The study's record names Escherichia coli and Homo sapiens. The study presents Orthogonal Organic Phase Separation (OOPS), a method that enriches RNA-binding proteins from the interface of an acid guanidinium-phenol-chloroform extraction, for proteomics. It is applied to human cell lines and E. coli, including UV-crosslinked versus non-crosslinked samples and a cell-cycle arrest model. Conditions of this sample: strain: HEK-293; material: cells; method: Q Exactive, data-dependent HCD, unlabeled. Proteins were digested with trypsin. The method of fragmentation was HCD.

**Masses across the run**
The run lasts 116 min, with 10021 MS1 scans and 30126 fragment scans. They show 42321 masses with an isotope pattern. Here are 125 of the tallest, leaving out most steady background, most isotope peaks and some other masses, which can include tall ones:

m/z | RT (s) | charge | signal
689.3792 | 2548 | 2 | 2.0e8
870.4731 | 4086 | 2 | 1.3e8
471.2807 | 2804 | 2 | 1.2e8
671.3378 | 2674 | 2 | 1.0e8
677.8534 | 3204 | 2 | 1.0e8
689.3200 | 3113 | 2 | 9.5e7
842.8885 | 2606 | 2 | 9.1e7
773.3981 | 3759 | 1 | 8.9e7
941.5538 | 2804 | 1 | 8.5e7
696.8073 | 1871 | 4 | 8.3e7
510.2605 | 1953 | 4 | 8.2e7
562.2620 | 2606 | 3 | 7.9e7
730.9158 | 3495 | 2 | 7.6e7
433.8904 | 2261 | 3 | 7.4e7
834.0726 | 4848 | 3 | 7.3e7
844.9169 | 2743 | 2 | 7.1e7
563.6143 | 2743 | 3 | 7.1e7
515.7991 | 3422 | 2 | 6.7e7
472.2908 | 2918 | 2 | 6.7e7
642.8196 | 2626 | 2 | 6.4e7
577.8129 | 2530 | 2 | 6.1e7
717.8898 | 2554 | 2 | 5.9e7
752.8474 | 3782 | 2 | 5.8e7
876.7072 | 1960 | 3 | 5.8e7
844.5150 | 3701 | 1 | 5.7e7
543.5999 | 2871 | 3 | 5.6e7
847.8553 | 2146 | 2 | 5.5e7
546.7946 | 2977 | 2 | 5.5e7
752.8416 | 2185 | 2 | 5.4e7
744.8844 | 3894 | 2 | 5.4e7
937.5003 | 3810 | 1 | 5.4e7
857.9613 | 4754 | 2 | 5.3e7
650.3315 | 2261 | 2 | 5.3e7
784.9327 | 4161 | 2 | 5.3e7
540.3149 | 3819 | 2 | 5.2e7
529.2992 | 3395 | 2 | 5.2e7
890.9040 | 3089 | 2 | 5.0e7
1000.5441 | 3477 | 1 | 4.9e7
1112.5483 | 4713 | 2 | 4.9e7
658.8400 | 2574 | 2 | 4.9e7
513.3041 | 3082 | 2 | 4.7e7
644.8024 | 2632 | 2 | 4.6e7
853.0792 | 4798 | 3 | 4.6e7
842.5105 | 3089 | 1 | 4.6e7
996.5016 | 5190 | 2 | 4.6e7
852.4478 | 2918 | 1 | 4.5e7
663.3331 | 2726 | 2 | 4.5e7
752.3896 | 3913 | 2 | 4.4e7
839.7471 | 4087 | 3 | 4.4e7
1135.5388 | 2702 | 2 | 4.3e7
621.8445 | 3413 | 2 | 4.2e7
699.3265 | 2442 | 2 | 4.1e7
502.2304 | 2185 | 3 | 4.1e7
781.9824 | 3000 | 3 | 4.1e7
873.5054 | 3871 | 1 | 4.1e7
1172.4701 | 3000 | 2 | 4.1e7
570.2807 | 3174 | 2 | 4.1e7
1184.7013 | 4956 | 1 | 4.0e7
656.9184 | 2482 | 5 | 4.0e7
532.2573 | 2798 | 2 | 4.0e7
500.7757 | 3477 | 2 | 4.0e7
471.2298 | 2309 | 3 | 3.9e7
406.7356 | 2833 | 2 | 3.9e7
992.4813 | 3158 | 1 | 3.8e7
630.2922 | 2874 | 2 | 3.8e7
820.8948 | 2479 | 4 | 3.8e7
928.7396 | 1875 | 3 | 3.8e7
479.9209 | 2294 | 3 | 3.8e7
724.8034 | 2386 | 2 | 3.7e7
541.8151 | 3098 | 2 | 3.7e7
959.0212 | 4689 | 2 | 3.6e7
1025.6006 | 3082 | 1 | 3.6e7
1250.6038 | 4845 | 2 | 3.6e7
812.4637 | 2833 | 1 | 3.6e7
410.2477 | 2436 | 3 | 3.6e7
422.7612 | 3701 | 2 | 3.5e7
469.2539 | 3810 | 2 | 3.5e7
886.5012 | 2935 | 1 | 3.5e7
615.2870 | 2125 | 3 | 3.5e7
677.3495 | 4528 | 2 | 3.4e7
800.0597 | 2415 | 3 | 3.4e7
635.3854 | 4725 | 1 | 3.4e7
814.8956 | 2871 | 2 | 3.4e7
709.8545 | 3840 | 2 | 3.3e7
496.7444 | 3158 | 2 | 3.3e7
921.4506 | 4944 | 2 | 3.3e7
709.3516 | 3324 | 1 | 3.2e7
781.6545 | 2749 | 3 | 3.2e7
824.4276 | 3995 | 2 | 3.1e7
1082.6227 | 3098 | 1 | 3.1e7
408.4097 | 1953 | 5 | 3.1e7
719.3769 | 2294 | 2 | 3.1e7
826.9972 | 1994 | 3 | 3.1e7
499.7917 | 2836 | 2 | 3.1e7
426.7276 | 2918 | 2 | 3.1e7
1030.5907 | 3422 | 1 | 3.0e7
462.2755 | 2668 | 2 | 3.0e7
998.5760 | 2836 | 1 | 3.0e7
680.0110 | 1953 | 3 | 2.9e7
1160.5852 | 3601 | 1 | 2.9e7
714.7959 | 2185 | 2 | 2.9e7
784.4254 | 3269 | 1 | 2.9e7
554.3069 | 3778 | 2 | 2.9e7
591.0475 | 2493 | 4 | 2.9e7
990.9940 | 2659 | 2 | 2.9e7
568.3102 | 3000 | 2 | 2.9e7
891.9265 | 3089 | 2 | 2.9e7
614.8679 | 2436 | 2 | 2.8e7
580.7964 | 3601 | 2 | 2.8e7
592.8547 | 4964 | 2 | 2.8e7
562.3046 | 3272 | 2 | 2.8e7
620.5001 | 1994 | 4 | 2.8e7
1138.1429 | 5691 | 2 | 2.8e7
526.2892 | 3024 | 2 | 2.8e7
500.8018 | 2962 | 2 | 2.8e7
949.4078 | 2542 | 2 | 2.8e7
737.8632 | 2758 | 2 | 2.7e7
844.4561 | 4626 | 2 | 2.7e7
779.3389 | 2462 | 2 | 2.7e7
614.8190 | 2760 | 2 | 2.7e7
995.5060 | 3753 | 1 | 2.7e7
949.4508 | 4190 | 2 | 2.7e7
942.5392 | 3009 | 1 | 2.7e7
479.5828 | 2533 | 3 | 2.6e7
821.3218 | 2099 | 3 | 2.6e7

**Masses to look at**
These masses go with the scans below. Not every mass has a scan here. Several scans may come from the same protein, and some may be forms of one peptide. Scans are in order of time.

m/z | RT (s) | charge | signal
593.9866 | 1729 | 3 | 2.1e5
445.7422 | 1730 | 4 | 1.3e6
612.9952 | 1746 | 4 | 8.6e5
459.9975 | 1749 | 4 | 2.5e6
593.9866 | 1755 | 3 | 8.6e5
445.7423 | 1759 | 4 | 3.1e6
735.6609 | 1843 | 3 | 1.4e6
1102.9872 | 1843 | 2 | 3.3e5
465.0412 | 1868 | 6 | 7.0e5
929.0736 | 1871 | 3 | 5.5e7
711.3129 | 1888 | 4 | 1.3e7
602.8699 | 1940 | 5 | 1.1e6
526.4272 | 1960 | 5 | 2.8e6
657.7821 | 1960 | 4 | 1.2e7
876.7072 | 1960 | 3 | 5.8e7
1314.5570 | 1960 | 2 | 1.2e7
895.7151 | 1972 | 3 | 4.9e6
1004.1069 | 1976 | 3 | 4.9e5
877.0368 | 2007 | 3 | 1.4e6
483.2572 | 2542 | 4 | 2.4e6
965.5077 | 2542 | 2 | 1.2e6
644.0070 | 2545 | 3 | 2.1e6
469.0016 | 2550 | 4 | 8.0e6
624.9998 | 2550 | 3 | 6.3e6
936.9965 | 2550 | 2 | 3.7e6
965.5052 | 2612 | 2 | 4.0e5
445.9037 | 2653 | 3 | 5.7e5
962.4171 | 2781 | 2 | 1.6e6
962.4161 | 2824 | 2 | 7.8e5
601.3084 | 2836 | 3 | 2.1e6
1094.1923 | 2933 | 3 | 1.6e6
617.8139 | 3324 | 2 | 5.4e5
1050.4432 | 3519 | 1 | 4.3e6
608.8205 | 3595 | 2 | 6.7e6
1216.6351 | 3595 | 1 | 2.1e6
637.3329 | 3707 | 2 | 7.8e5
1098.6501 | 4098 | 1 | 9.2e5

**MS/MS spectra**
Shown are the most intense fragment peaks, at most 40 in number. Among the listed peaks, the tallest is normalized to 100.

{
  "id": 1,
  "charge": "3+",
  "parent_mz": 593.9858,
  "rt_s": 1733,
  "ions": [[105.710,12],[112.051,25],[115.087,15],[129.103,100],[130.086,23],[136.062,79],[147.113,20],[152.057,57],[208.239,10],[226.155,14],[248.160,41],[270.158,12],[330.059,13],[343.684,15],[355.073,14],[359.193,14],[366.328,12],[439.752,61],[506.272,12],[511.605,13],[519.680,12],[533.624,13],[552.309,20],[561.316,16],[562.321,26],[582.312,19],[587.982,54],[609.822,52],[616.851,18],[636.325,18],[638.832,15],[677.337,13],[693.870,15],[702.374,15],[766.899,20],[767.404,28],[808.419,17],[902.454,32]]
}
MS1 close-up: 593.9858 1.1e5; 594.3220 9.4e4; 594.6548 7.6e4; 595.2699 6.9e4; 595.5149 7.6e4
Leading candidate: RRPENPKPQDGKETK [secure]
Peak identities:
129.103 y1-H2O
130.086 y1-NH3
147.113 y1
226.155 internal PK
248.160 y2
270.158 b4++
359.193 y3-H2O
439.752 b7++
552.309 b9++
562.321 y5
587.982 prec-H2O+++
609.822 b10++
636.325 b5-NH3
677.337 y6
693.870 b12-NH3++
702.374 b12++
766.899 b13++
767.404 b13++ 13C
808.419 b14-H2O++
902.454 y8

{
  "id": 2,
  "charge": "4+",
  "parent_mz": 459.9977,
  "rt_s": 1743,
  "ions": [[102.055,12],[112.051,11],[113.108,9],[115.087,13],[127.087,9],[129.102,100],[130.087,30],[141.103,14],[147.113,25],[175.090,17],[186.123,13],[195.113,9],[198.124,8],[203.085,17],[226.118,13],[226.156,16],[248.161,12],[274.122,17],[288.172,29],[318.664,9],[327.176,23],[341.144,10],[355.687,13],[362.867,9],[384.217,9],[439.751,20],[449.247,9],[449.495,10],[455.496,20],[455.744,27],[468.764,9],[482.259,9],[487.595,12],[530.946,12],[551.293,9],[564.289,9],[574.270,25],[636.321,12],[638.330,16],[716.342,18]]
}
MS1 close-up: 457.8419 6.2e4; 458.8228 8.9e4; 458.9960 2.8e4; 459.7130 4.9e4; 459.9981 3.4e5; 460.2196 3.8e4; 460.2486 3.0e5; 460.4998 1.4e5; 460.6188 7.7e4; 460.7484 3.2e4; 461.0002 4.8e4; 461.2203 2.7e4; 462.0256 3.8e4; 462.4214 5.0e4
Leading candidate: RRPENPKPQDGK[+57.0215]ETK [outside chance] / RRPENPKPQD[+57.0215]GKETK [outside chance] / RRPENPKPQDGKE[+57.0215]TK [outside chance]
Peak identities, assuming the first:
102.055 imm. E
129.102 y1-H2O
130.087 y1-NH3
147.113 y1
248.161 y2
318.664 b5-NH3++
327.176 b5++
341.144 internal PEN
439.751 b7++
455.496 prec-H2O++++
455.744 prec-NH3++++
487.595 b12+++
564.289 b14+++
636.321 b5-NH3
638.330 b11++

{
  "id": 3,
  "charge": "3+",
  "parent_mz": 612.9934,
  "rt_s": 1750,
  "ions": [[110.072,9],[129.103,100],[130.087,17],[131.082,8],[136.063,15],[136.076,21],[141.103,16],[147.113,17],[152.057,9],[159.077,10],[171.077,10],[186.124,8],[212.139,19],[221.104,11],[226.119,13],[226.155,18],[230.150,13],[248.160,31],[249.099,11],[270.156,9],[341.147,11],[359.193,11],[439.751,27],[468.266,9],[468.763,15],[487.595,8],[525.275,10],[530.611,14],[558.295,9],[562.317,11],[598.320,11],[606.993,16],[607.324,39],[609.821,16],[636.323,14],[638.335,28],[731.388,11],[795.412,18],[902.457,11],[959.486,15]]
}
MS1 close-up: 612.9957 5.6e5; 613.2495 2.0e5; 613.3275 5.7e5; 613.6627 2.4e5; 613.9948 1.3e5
Leading candidate: RRPENPKPQDGK[+57.0215]ETK [outside chance] / RRPENPK[+57.0215]PQDGKETK [outside chance] / RRPENPKPQD[+57.0215]GKETK [outside chance]
Peak identities, assuming the first:
129.103 y1-H2O
130.087 y1-NH3
147.113 y1
226.119 internal PQ
226.155 internal PK
230.150 y2-H2O
248.160 y2
270.156 b4++
341.147 internal PEN
359.193 y3-H2O
439.751 b7++
562.317 y4
606.993 prec-H2O+++
607.324 prec-NH3+++
609.821 b10++
636.323 b5-NH3
638.335 b11++
795.412 b13++
959.486 y8

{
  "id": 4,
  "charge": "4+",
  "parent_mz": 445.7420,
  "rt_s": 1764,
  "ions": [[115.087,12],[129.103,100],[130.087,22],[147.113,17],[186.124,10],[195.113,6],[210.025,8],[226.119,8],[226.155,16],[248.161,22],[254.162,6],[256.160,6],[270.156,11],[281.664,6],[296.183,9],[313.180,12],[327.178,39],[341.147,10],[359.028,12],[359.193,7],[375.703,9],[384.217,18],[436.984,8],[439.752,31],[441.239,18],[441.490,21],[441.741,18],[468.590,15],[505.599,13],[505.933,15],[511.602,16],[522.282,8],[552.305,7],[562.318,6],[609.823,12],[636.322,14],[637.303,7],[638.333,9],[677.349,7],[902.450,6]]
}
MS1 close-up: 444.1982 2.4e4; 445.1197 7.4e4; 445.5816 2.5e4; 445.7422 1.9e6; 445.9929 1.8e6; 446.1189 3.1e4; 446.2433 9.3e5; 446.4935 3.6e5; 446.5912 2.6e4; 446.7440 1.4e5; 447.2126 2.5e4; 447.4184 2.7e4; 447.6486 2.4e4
The same neutral mass as scan 1, in a different charge state. Recurring here: scan 1's b7++, b9++, b10++, y1, y2, y5, y6 and y8.
Leading candidate: RRPENPKPQDGKETK [secure]
Peak identities:
129.103 y1-H2O
130.087 y1-NH3
147.113 y1
186.124 internal GK
226.119 internal PQ
226.155 internal PK
248.161 y2
254.162 internal RP
270.156 b4++
281.664 y5++
296.183 b2-NH3
327.178 b5++
341.147 internal PEN
359.193 y3-H2O
375.703 b6++
439.752 b7++
441.239 prec-H2O++++
441.490 prec-NH3++++
441.741 prec-NH3++++ 13C
468.590 b12+++
511.602 b13+++
522.282 b4-NH3
552.305 b9++
562.318 y5
609.823 b10++
636.322 b5-NH3
638.333 b11++
677.349 y6
902.450 y8

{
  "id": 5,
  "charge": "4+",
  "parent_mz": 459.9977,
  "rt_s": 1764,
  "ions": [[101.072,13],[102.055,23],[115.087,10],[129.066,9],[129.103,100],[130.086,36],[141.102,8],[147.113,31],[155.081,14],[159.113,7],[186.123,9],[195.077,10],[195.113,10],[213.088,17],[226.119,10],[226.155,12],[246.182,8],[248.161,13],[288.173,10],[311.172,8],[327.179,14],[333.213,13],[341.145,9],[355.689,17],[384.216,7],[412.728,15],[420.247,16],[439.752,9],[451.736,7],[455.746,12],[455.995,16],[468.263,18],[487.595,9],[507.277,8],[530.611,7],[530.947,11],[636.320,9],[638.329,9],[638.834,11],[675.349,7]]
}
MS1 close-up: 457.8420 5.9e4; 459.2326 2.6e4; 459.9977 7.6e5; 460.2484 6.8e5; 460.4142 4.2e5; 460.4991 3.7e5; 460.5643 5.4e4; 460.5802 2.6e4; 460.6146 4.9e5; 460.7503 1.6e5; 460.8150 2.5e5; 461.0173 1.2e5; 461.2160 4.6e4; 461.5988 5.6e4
Leading candidate: RRPENPK[+57.0215]PQDGKETK [outside chance] / [+57.0215]-RRPENPKPQDGKETK [outside chance]
Peak identities, assuming the first:
101.072 imm. Q
102.055 imm. E
129.103 y1-H2O
130.086 y1-NH3
147.113 y1
248.161 y2
327.179 b5++
341.145 internal PEN
451.736 y8++
455.746 prec-NH3++++
455.995 prec-NH3++++ 13C
468.263 b7++
487.595 b12+++
530.611 b13+++
530.947 b13+++ 13C
636.320 b5-NH3
638.329 b10++
638.834 b10++ 13C

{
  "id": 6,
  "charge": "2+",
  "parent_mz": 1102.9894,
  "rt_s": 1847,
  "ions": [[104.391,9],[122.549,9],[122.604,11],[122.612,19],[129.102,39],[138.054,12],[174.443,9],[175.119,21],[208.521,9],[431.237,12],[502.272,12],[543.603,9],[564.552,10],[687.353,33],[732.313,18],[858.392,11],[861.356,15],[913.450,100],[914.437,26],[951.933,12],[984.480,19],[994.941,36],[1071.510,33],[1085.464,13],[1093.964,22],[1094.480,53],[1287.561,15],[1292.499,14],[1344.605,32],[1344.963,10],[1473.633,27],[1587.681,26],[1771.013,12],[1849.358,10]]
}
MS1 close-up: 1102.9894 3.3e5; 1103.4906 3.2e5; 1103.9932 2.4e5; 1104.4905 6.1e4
Leading candidate: SESGEKNEGSESAPEGQAQQR [secure]
Peak identities:
175.119 y1
431.237 y3
502.272 y4
687.353 y6
732.313 b7
858.392 y16++
861.356 b8
913.450 y8
984.480 y9
994.941 y19++
1071.510 y10
1093.964 prec-H2O++
1094.480 prec-NH3++
1287.561 y12
1292.499 b13
1344.605 y13
1473.633 y14
1587.681 y15

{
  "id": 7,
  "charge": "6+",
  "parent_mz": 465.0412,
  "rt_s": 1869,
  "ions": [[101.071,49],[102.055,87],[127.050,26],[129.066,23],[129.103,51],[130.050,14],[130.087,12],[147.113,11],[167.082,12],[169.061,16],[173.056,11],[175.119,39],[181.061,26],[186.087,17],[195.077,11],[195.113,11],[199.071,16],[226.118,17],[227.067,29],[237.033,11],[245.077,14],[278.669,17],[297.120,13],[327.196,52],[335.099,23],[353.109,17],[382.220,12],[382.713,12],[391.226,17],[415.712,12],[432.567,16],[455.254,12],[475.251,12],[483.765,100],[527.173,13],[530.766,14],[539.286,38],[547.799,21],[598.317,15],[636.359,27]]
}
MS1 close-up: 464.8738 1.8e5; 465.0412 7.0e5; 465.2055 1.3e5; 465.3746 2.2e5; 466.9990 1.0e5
Leading candidate: EDGNEEDKENQGDETQGQQPPQRR picked at isotope +1 [favoured] / EDGNEEDKEN[+0.9840]QGDETQGQQPPQRR [outside chance]
Peak identities, assuming the first:
101.071 imm. Q
102.055 a1
173.056 internal DG
175.119 y1
186.087 internal QG
195.113 internal PP
226.118 internal QP
227.067 b2-H2O
245.077 b2
278.669 y4++
327.196 y5++
382.220 internal PQR
382.713 y6-NH3++
391.226 y6++
455.254 y7++
475.251 y8-NH3++
483.765 y8++
527.173 b5-H2O
539.286 y9-NH3++
547.799 y9++
598.317 y10++
636.359 y5-NH3

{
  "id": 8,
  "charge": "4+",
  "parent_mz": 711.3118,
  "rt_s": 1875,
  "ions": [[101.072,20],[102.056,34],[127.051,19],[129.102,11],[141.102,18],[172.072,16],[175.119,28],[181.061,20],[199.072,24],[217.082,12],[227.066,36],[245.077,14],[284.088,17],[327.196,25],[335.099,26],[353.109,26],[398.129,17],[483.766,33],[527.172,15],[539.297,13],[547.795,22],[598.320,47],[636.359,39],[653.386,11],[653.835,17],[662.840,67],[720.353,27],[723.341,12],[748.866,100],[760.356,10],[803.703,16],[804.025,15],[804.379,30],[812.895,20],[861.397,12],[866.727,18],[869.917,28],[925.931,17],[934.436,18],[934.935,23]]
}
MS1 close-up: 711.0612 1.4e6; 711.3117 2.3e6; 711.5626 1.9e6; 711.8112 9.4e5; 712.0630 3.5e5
Leading candidate: EDGNEEDK[+58.0055]ENQGDETQGQQPPQRR [favoured]
Peak identities:
101.072 imm. Q
102.056 a1
172.072 internal GN
175.119 y1
217.082 a2
227.066 b2-H2O
245.077 b2
284.088 b3-H2O
327.196 y5++
398.129 b4-H2O
483.766 y8++
527.172 b5-H2O
547.795 y9++
598.320 y10++
636.359 y5-NH3
653.386 y5
653.835 y11-H2O++
662.840 y11++
720.353 y12++
748.866 y13++
804.379 y14-NH3++
812.895 y14++
861.397 y15-NH3++
866.727 y22+++
869.917 y15++
925.931 y16-NH3++
934.436 y16++
934.935 y16++ 13C

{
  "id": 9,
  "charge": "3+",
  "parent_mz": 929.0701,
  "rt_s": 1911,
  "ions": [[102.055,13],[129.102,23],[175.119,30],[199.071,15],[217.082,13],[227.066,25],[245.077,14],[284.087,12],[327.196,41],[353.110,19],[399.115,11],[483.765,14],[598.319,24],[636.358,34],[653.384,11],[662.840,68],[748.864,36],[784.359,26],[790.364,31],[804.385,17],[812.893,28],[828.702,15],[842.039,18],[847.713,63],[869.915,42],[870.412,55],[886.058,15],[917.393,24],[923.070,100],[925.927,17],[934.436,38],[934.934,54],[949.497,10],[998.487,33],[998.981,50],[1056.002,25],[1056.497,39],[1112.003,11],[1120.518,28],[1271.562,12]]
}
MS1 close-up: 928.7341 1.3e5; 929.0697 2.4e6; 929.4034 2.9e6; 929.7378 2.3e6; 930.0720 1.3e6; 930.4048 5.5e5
Leading candidate: EDGN[+0.9840]EEDKENQGDETQGQQPPQRR [favoured] / EDGNEEDKENQGDETQGQQPPQRR picked at isotope +1 [outside chance]
Peak identities, assuming the first:
102.055 a1
175.119 y1
217.082 a2
227.066 b2-H2O
245.077 b2
284.087 b3-H2O
327.196 y5++
399.115 b4-H2O
483.765 y8++
598.319 y10++
636.358 y5-NH3
653.384 y5
662.840 y11++
748.864 y13++
804.385 y14-NH3++
812.893 y14++
828.702 y21+++
847.713 y22+++
869.915 y15++
870.412 y15++ 13C
886.058 y23+++
923.070 prec-H2O+++
925.927 y16-NH3++
934.436 y16++
934.934 y16++ 13C
949.497 y8-NH3
998.487 y17++
998.981 y17++ 13C
1056.002 y18++
1056.497 y18++ 13C
1112.003 y19-NH3++
1120.518 y19++

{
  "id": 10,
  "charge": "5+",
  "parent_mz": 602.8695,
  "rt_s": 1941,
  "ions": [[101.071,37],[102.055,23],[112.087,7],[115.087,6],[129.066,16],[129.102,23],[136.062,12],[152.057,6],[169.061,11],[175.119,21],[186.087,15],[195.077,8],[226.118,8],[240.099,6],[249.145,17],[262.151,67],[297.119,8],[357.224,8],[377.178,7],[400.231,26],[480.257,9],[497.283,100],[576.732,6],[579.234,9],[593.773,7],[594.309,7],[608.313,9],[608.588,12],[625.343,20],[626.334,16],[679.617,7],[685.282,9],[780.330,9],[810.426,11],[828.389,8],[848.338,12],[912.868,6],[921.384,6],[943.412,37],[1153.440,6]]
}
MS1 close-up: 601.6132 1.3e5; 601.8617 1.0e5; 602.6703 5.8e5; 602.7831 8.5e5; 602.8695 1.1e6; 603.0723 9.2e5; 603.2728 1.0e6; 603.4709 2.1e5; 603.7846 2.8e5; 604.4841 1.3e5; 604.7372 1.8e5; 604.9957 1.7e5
Leading candidate: QPREDGNEEDKENQGDETQGQQPPQR picked at isotope +1 [favoured] / QPREDGNEEDKENQGDETQ[+0.9840]GQQPPQR [outside chance]
Peak identities, assuming the first:
101.071 a1
102.055 imm. E
112.087 imm. R-NH3
175.119 y1
186.087 internal QG
226.118 b2
249.145 y4++
400.231 y3
480.257 y4-NH3
497.283 y4
576.732 b10-H2O++
608.313 y5-NH3
625.343 y5
780.330 b7-NH3
810.426 y7
912.868 b16-NH3++
921.384 b16++
1153.440 b10-NH3

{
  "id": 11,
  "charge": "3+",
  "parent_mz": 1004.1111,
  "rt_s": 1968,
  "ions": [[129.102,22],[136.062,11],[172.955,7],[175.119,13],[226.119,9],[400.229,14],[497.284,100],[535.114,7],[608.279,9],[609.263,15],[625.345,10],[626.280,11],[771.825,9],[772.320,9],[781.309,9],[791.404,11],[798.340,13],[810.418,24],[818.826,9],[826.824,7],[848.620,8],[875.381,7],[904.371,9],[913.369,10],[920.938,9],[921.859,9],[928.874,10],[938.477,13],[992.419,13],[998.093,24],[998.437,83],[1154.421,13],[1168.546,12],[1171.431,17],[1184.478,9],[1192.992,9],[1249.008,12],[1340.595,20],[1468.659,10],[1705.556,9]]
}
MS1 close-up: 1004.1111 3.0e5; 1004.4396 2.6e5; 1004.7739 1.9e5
Leading candidate: QPREDGN[+0.9840]EEDKENQGDETQGQQPPQR [secure]
Peak identities:
175.119 y1
226.119 b2
400.229 y3
497.284 y4
608.279 b5-H2O
609.263 b5-NH3
625.345 y5
626.280 b5
771.825 b13++
772.320 b13++ 13C
781.309 b7-NH3
798.340 b7
810.418 y7
913.369 b16-NH3++
921.859 b16++
938.477 y8
998.093 prec-H2O+++
998.437 prec-NH3+++
1154.421 b10-NH3
1171.431 b10
1184.478 b21-H2O++
1192.992 y21++
1249.008 b22-NH3++
1340.595 y12
1468.659 y13

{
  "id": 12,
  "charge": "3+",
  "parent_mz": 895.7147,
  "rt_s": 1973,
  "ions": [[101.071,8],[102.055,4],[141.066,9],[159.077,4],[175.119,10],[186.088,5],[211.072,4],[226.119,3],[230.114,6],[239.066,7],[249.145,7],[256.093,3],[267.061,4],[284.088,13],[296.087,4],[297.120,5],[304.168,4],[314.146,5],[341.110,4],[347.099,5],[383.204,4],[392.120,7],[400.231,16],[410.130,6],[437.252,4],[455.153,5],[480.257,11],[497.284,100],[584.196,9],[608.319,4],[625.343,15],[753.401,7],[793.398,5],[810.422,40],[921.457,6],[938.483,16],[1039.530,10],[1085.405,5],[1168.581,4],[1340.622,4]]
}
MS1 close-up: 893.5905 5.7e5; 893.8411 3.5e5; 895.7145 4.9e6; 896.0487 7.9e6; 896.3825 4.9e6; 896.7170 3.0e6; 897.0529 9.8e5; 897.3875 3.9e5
Leading candidate: [+57.0215]-EDGNEEDKENQGDETQGQQPPQR [outside chance] / E[+57.0215]DGNEEDKENQGDETQGQQPPQR [outside chance] / ED[+57.0215]GNEEDKENQGDETQGQQPPQR [outside chance]
Peak identities, assuming the first:
101.071 imm. Q
102.055 imm. E
159.077 a1
175.119 y1
186.088 internal QG
226.119 internal QP
230.114 internal TQ
249.145 y4++
284.088 b2-H2O
314.146 internal QGQ
341.110 b3-H2O
383.204 y3-NH3
400.231 y3
455.153 b4-H2O
480.257 y4-NH3
497.284 y4
584.196 b5-H2O
608.319 y5-NH3
625.343 y5
753.401 y6
793.398 y7-NH3
810.422 y7
921.457 y8-NH3
938.483 y8
1039.530 y9
1085.405 b9-H2O
1168.581 y10
1340.622 y12

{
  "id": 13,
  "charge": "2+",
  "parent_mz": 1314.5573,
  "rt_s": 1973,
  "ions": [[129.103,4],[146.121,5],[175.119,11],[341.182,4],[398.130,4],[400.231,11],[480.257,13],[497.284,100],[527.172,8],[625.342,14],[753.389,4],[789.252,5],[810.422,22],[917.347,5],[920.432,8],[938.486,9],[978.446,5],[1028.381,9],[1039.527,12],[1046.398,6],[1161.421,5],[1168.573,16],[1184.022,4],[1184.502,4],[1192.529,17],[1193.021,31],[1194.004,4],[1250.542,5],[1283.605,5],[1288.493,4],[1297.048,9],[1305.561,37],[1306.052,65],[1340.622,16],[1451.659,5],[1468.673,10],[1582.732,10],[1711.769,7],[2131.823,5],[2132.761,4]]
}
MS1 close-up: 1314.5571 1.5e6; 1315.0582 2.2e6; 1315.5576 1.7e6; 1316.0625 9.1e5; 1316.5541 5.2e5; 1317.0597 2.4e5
Compared with scan 11, the neutral mass is about 382.21 Da lighter. Recurring here: that scan's y1, y3, y4, y5, y7, y8, y12 and y13.
Leading candidate: EDGNEEDKENQGDETQGQQPPQR [secure]
Peak identities:
175.119 y1
398.130 b4-H2O
400.231 y3
480.257 y4-NH3
497.284 y4
527.172 b5-H2O
625.342 y5
789.252 b7
810.422 y7
917.347 b8
920.432 y16++
938.486 y8
1028.381 b9-H2O
1039.527 y9
1046.398 b9
1168.573 y10
1184.022 y21-NH3++
1192.529 y21++
1193.021 y21++ 13C
1283.605 y11
1288.493 b11
1305.561 prec-H2O++
1306.052 prec-NH3++
1340.622 y12
1451.659 y13-NH3
1468.673 y13
1582.732 y14
1711.769 y15
2131.823 b19

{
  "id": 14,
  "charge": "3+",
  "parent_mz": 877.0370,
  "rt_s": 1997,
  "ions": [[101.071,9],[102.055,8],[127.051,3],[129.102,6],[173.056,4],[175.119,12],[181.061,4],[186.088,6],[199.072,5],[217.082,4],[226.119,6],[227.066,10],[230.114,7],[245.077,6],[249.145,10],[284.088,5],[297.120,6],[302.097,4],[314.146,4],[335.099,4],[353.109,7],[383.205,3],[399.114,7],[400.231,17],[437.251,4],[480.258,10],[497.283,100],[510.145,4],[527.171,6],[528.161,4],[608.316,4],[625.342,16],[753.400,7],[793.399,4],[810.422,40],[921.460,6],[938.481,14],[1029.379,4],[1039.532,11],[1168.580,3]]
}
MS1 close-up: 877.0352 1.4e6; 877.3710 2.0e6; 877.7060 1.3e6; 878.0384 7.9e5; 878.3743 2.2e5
Leading candidate: EDGN[+0.9840]EEDKENQGDETQGQQPPQR [uncertain] / EDGNEEDKEN[+0.9840]QGDETQGQQPPQR [outside chance] / EDGNEEDKENQGDETQGQQPPQR picked at isotope +1 [outside chance]
Peak identities, assuming the first:
101.071 imm. Q
102.055 a1
173.056 internal DG
175.119 y1
186.088 internal QG
217.082 a2
226.119 internal QP
227.066 b2-H2O
230.114 internal TQ
245.077 b2
249.145 y4++
284.088 b3-H2O
302.097 b3
314.146 internal QGQ
383.205 y3-NH3
399.114 b4-H2O
400.231 y3
480.258 y4-NH3
497.283 y4
528.161 b5-H2O
608.316 y5-NH3
625.342 y5
753.400 y6
793.399 y7-NH3
810.422 y7
921.460 y8-NH3
938.481 y8
1039.532 y9
1168.580 y10

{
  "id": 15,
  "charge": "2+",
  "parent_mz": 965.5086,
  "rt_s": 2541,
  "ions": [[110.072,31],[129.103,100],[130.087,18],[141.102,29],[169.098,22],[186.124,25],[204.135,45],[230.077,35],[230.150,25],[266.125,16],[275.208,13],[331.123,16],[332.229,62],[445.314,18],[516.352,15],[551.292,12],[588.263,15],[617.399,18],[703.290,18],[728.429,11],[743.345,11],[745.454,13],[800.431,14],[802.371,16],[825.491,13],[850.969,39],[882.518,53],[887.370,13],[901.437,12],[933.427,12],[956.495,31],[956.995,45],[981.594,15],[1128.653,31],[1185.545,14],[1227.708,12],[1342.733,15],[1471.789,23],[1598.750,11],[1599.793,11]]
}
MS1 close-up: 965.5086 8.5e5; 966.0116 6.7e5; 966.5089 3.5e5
Leading candidate: NDTKEDVFVHQTAIK[+57.0215]K [outside chance] / NDTKEDVFVHQTAIKK[+57.0215] [outside chance]
Peak identities, assuming the first:
110.072 imm. H
129.103 y1-H2O
130.087 y1-NH3
230.077 b2
230.150 internal TK
266.125 internal HQ
331.123 b3
332.229 y2
445.314 y3
516.352 y4
588.263 b5
617.399 y5
703.290 b6
728.429 y6-NH3
743.345 b13++
745.454 y6
800.431 y13++
802.371 b7
850.969 y14++
882.518 y7
956.495 prec-H2O++
956.995 prec-NH3++
981.594 y8
1128.653 y9
1185.545 b10
1227.708 y10
1342.733 y11
1471.789 y12

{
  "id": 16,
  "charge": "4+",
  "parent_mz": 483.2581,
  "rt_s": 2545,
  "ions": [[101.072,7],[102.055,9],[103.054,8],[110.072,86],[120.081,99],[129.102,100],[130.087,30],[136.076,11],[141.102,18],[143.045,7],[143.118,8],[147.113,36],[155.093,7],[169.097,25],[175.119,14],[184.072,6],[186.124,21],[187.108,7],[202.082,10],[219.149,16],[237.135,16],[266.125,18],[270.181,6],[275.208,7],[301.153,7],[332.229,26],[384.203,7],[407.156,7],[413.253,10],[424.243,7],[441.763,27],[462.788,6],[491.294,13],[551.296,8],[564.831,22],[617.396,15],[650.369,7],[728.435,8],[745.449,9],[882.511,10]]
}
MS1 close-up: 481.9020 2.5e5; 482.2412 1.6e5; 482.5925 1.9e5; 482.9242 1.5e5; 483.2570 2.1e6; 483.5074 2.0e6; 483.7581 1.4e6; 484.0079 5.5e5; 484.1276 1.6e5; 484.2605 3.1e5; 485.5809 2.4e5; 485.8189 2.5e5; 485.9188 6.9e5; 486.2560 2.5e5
Leading candidate: NDTKEDVFVHQTAIK[+57.0215]K [uncertain]
Peak identities:
101.072 imm. Q
102.055 imm. E
110.072 imm. H
120.081 imm. F
129.102 y1-H2O
130.087 y1-NH3
147.113 y1
202.082 a2
237.135 internal VH
266.125 internal HQ
332.229 y2
384.203 internal FVH
441.763 y7++
491.294 y8++
564.831 y9++
617.396 y5
728.435 y6-NH3
745.449 y6
882.511 y7

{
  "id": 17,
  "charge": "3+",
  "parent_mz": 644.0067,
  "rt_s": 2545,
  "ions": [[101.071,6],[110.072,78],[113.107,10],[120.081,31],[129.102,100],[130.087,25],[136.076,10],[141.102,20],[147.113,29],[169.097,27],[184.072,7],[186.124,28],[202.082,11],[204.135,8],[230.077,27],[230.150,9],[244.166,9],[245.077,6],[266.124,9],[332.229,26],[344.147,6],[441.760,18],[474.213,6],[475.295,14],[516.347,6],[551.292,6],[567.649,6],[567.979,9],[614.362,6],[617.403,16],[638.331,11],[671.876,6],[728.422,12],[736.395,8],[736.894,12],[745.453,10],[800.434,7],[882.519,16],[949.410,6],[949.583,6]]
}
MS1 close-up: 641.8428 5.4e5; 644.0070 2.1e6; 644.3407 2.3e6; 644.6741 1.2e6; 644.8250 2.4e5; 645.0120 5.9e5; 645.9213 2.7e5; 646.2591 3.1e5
Leading candidate: NDTKEDVFVHQTAIK[+57.0215]K [favoured]
Peak identities:
101.071 imm. Q
110.072 imm. H
120.081 imm. F
129.102 y1-H2O
130.087 y1-NH3
147.113 y1
202.082 a2
230.077 b2
230.150 internal TK
245.077 internal ED
266.124 internal HQ
332.229 y2
344.147 internal EDV
441.760 y7++
516.347 y4
567.649 y14+++
567.979 y14+++ 13C
614.362 y10++
617.403 y5
638.331 prec-NH3+++
671.876 y11++
728.422 y6-NH3
736.395 y12++
736.894 y12++ 13C
745.453 y6
800.434 y13++
882.519 y7
949.410 b8

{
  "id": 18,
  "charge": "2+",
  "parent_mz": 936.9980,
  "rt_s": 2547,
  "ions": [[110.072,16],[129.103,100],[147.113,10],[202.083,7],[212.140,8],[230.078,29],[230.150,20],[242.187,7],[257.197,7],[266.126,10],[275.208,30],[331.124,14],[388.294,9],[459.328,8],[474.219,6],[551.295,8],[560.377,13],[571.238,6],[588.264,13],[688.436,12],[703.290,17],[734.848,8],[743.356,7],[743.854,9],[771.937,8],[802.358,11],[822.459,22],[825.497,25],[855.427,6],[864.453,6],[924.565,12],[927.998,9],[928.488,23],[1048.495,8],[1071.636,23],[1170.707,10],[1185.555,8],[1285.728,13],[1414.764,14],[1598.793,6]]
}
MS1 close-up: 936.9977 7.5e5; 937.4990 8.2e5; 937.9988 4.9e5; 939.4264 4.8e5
Leading candidate: NDTKEDVFVHQTAIKK [secure]
Peak identities:
110.072 imm. H
129.103 y1-H2O
147.113 y1
202.083 a2
212.140 internal TK-H2O
230.078 b2
230.150 internal TK
242.187 internal IK
257.197 y2-H2O
266.126 internal HQ
275.208 y2
331.124 b3
388.294 y3
459.328 y4
474.219 internal DTKE
560.377 y5
571.238 b5-NH3
588.264 b5
688.436 y6
703.290 b6
743.356 b13++
743.854 b13++ 13C
771.937 y13++
802.358 b7
822.459 y14++
825.497 y7
855.427 b15-NH3++
924.565 y8
927.998 prec-H2O++
928.488 prec-NH3++
1048.495 b9
1071.636 y9
1170.707 y10
1185.555 b10
1285.728 y11
1414.764 y12
1598.793 b14

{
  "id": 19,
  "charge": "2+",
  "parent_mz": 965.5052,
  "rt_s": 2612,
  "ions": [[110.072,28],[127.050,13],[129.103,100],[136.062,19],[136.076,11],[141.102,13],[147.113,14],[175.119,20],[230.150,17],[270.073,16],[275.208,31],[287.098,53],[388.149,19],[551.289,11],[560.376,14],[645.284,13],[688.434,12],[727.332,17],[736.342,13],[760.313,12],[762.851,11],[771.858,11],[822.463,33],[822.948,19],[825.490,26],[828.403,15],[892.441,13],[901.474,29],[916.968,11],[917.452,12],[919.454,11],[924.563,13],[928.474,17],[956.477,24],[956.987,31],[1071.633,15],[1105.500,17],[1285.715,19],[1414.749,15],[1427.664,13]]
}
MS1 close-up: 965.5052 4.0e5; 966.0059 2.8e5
Against scan 18, this peptide measures about 57.01 Da heavier. Shared peaks include scan 18's y5, y6, y7, y8, y9, y11, y12 and y14++. Moved by the same mass: scan 18's b2 to 287.098, b3 to 388.149, b5 to 645.284, b6 to 760.313, b9 to 1105.500.
Leading candidate: [+57.0215]-NDTKEDVFVHQTAIKK [uncertain] / ND[+57.0215]TKEDVFVHQTAIKK [outside chance]
Peak identities, assuming the first:
110.072 imm. H
129.103 y1-H2O
147.113 y1
230.150 internal TK
270.073 b2-NH3
275.208 y2
287.098 b2
388.149 b3
560.376 y5
645.284 b5
688.434 y6
727.332 b12-H2O++
736.342 b12++
760.313 b6
762.851 b13-H2O++
771.858 b13++
822.463 y14++
825.490 y7
828.403 b14++
892.441 b15++
924.563 y8
956.987 prec-NH3++
1071.633 y9
1105.500 b9
1285.715 y11
1414.749 y12

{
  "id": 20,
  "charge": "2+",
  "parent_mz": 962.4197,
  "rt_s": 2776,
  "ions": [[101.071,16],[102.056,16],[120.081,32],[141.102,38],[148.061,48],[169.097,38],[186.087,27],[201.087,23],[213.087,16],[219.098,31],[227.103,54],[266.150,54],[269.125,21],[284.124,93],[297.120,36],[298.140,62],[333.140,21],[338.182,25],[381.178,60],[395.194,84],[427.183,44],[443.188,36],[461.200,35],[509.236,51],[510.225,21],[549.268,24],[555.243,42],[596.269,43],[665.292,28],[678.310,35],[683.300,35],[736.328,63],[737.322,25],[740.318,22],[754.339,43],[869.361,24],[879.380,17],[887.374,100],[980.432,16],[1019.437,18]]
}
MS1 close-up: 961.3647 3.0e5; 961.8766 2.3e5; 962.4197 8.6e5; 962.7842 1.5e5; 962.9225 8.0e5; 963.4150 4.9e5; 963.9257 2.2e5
Leading candidate: [+26.0157]-AADPPAENSSAPEAEQGGAE [probable]
Peak identities:
101.071 imm. Q
102.056 imm. E
141.102 a2
148.061 y1
169.097 b2
186.087 internal QG
201.087 y2-H2O
213.087 internal DP
219.098 y2
227.103 internal PE
266.150 internal PPA
284.124 b3
298.140 internal PAE
333.140 y4
381.178 b4
395.194 internal PPAE
427.183 internal PEAE
443.188 y5-H2O
461.200 y5
509.236 internal PPAEN
549.268 b6
555.243 internal PEAEQ
596.269 internal PPAENS
678.310 b7
869.361 y9-H2O
879.380 b9
887.374 y9
1019.437 b11-H2O

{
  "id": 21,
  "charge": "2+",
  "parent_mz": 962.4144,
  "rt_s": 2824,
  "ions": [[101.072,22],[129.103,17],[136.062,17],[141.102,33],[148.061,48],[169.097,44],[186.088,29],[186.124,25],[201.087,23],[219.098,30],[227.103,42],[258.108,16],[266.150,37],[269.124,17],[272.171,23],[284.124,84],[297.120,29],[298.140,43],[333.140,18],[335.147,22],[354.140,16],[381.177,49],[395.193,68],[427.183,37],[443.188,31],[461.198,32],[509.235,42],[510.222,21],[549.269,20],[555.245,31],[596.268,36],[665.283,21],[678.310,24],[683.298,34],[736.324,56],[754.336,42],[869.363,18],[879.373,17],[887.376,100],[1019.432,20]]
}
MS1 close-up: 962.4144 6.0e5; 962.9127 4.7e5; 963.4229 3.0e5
Same precursor as scan 20. Shared peaks include scan 20's b4, b6, b7, y1, y2, y4, y5 and y9.
Leading candidate: [+26.0157]-AADPPAENSSAPEAEQGGAE [probable]
Peak identities:
101.072 imm. Q
141.102 a2
148.061 y1
169.097 b2
186.088 internal QG
201.087 y2-H2O
219.098 y2
227.103 internal PE
258.108 y3-H2O
266.150 internal PPA
284.124 b3
298.140 internal PAE
333.140 y4
381.177 b4
395.193 internal PPAE
427.183 internal PEAE
443.188 y5-H2O
461.198 y5
509.235 internal PPAEN
549.269 b6
555.245 internal PEAEQ
596.268 internal PPAENS
678.310 b7
869.363 y9-H2O
887.376 y9

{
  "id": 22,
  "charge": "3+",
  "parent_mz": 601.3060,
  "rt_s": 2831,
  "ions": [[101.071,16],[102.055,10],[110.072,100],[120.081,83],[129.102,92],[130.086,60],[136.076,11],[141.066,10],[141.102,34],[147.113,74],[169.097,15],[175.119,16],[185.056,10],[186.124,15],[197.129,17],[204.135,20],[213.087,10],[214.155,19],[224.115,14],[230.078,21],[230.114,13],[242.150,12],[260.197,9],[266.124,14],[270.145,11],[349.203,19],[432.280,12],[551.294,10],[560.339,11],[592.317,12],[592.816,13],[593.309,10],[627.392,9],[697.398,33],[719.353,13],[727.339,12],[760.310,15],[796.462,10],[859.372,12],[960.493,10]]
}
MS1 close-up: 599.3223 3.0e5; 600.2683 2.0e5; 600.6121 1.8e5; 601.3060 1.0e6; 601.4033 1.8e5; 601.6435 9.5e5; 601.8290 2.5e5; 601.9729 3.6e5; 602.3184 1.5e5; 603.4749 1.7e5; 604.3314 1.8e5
Leading candidate: NDTK[+57.0215]EDVFVHQTAIK [uncertain] / NDTKE[+57.0215]DVFVHQTAIK [outside chance] / NDTKED[+57.0215]VFVHQTAIK [outside chance]
Peak identities, assuming the first:
101.071 imm. Q
102.055 imm. E
110.072 imm. H
120.081 imm. F
129.102 y1-H2O
130.086 y1-NH3
147.113 y1
230.078 b2
230.114 internal QT
260.197 y2
266.124 internal HQ
349.203 y6++
432.280 y4
560.339 y5
697.398 y6
727.339 b12-H2O++
760.310 b6
796.462 y7
859.372 b7

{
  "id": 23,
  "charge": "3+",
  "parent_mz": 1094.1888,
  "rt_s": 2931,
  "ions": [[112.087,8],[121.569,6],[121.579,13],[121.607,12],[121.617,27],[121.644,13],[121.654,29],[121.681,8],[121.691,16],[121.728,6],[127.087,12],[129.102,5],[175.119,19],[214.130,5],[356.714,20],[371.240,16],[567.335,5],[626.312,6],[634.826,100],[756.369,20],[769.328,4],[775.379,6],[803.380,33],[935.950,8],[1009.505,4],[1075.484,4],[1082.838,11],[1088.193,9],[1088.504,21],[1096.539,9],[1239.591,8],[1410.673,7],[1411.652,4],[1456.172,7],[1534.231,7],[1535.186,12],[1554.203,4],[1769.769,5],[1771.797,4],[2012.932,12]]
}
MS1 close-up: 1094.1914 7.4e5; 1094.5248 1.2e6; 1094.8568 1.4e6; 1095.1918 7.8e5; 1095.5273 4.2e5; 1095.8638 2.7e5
Leading candidate: [+57.0215]-RPQYSNPPVQGEVMEGADNQGAGEQGRPVR [uncertain]
Peak identities:
112.087 imm. R-NH3
175.119 y1
214.130 b1
356.714 y6++
371.240 y3
567.335 y5-NH3
626.312 y12-NH3++
634.826 y12++
756.369 y15++
803.380 b6
935.950 y18++
1088.193 prec-H2O+++
1088.504 prec-NH3+++
1239.591 y24++
1410.673 b12
1534.231 y29++

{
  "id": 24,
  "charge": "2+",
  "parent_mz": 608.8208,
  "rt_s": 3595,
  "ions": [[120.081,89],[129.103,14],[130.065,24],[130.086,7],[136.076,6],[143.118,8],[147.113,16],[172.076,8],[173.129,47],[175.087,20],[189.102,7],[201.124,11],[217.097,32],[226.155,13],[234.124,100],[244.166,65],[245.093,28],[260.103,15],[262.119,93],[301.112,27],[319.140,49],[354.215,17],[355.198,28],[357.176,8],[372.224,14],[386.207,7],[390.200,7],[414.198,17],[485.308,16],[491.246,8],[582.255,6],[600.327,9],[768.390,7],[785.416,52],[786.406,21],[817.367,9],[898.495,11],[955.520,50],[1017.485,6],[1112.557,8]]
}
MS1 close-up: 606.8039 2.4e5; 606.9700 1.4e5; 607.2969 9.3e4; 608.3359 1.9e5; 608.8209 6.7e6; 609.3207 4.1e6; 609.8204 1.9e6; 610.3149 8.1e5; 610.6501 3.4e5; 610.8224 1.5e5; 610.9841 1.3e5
Leading candidate: NFGIGQDIQPK [secure]
Peak identities:
120.081 imm. F
129.103 y1-H2O
130.086 y1-NH3
147.113 y1
226.155 y2-H2O
234.124 a2
244.166 y2
245.093 b2-NH3
262.119 b2
301.112 internal GQD
319.140 b3
354.215 y3-H2O
355.198 y3-NH3
357.176 internal QDI
372.224 y3
414.198 internal IGQD
485.308 y4
768.390 y7-NH3
785.416 y7
898.495 y8
955.520 y9

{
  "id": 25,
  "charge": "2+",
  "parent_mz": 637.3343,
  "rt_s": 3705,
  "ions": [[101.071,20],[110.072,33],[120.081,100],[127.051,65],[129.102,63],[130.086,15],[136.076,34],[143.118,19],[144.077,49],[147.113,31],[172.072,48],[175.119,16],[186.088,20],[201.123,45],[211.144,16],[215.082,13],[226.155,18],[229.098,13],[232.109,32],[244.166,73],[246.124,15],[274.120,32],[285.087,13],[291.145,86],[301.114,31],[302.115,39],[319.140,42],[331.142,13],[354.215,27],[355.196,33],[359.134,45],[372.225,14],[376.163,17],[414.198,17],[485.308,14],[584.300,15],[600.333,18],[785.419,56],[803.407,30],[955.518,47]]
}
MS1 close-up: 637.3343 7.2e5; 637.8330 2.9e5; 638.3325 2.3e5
Compared with scan 24, the neutral mass is about 57.03 Da heavier. The peaks in common include that scan's y1, y2, y3, y4, y7 and y9. Shifted by that mass: that scan's b2 to 319.140, b3 to 376.163.
Leading candidate: [+57.0215]-NFGIGQDIQPK [favoured]
Peak identities:
101.071 imm. Q
120.081 imm. F
129.102 y1-H2O
130.086 y1-NH3
144.077 a1
147.113 y1
172.072 b1
186.088 internal GQ
226.155 y2-H2O
244.166 y2
291.145 a2
301.114 internal GQD
302.115 b2-NH3
319.140 b2
354.215 y3-H2O
355.196 y3-NH3
359.134 b3-NH3
372.225 y3
376.163 b3
414.198 internal IGQD
485.308 y4
600.333 y5
785.419 y7
955.518 y9

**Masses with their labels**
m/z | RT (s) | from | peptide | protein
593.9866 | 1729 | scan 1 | RRPENPKPQDGKETK | YBX1
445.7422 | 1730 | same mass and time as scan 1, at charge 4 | RRPENPKPQDGKETK | YBX1
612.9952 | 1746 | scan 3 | RRPENPKPQDGK[+57.0215]ETK (only a guess) | YBX1, if the peptide is right
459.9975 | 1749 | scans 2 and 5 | RRPENPK[+57.0215]PQDGKETK (only a guess) | YBX1, if the peptide is right
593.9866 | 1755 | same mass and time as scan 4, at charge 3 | RRPENPKPQDGKETK | YBX1
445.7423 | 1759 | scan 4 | RRPENPKPQDGKETK | YBX1
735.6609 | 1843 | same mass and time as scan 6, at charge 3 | SESGEKNEGSESAPEGQAQQR | YBX1
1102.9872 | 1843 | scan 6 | SESGEKNEGSESAPEGQAQQR | YBX1
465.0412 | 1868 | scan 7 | EDGNEEDKENQGDETQGQQPPQRR picked at isotope +1 (uncertain) | YBX1
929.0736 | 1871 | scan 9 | EDGN[+0.9840]EEDKENQGDETQGQQPPQRR (uncertain) | YBX1
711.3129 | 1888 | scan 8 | EDGNEEDK[+58.0055]ENQGDETQGQQPPQRR (uncertain) | YBX1, if the peptide is right
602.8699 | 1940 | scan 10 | QPREDGNEEDKENQGDETQGQQPPQR picked at isotope +1 (uncertain) | YBX1, if the peptide is right
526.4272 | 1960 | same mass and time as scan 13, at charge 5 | EDGNEEDKENQGDETQGQQPPQR | YBX1
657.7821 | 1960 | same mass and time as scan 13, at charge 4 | EDGNEEDKENQGDETQGQQPPQR | YBX1
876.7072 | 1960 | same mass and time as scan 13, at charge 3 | EDGNEEDKENQGDETQGQQPPQR | YBX1
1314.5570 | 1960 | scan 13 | EDGNEEDKENQGDETQGQQPPQR | YBX1
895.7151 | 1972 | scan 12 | [+57.0215]-EDGNEEDKENQGDETQGQQPPQR (only a guess) | YBX1, if the peptide is right
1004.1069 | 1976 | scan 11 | QPREDGN[+0.9840]EEDKENQGDETQGQQPPQR | YBX1
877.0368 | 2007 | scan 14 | EDGN[+0.9840]EEDKENQGDETQGQQPPQR (only a guess) | YBX1, if the peptide is right
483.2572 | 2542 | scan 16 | NDTKEDVFVHQTAIK[+57.0215]K (only a guess) | YBX1 (or a close relative), if the peptide is right
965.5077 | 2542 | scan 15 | NDTKEDVFVHQTAIK[+57.0215]K (only a guess) | YBX1 (or a close relative), if the peptide is right
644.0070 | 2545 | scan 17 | NDTKEDVFVHQTAIK[+57.0215]K (uncertain) | YBX1 (or a close relative), if the peptide is right
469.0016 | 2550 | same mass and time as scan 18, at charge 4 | NDTKEDVFVHQTAIKK | YBX1 (or a close relative)
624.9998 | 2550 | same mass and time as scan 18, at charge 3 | NDTKEDVFVHQTAIKK | YBX1 (or a close relative)
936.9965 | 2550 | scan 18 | NDTKEDVFVHQTAIKK | YBX1 (or a close relative)
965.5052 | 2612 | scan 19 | [+57.0215]-NDTKEDVFVHQTAIKK (uncertain) | YBX1 (or a close relative), if the peptide is right
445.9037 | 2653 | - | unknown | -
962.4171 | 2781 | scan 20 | [+26.0157]-AADPPAENSSAPEAEQGGAE | YBX1
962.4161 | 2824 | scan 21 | [+26.0157]-AADPPAENSSAPEAEQGGAE | YBX1
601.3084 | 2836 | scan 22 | NDTK[+57.0215]EDVFVHQTAIK (only a guess) | YBX1 (or a close relative), if the peptide is right
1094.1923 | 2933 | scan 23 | [+57.0215]-RPQYSNPPVQGEVMEGADNQGAGEQGRPVR (only a guess) | YBX1, if the peptide is right
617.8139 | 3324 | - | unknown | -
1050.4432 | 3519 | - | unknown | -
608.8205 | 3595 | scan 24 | NFGIGQDIQPK | RPL7A
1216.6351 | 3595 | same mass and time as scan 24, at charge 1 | NFGIGQDIQPK | RPL7A
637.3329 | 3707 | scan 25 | [+57.0215]-NFGIGQDIQPK (uncertain) | RPL7A, if the peptide is right
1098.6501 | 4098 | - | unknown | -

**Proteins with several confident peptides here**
- Scans 1, 4, 6, 7, 9, 11, 13, 18, 20 and 21: 7 peptides of Y-box-binding protein 1 (YBX1, P67809, Homo sapiens). These scans cover residues 78-93, 165-185, 254-280 and 290-324 of its 324 residues. 1 of the peptides could also come from a close relative. Scans 2, 3, 5, 8, 10, 12, 14, 15, 16, 17, 19, 22 and 23 may belong here too.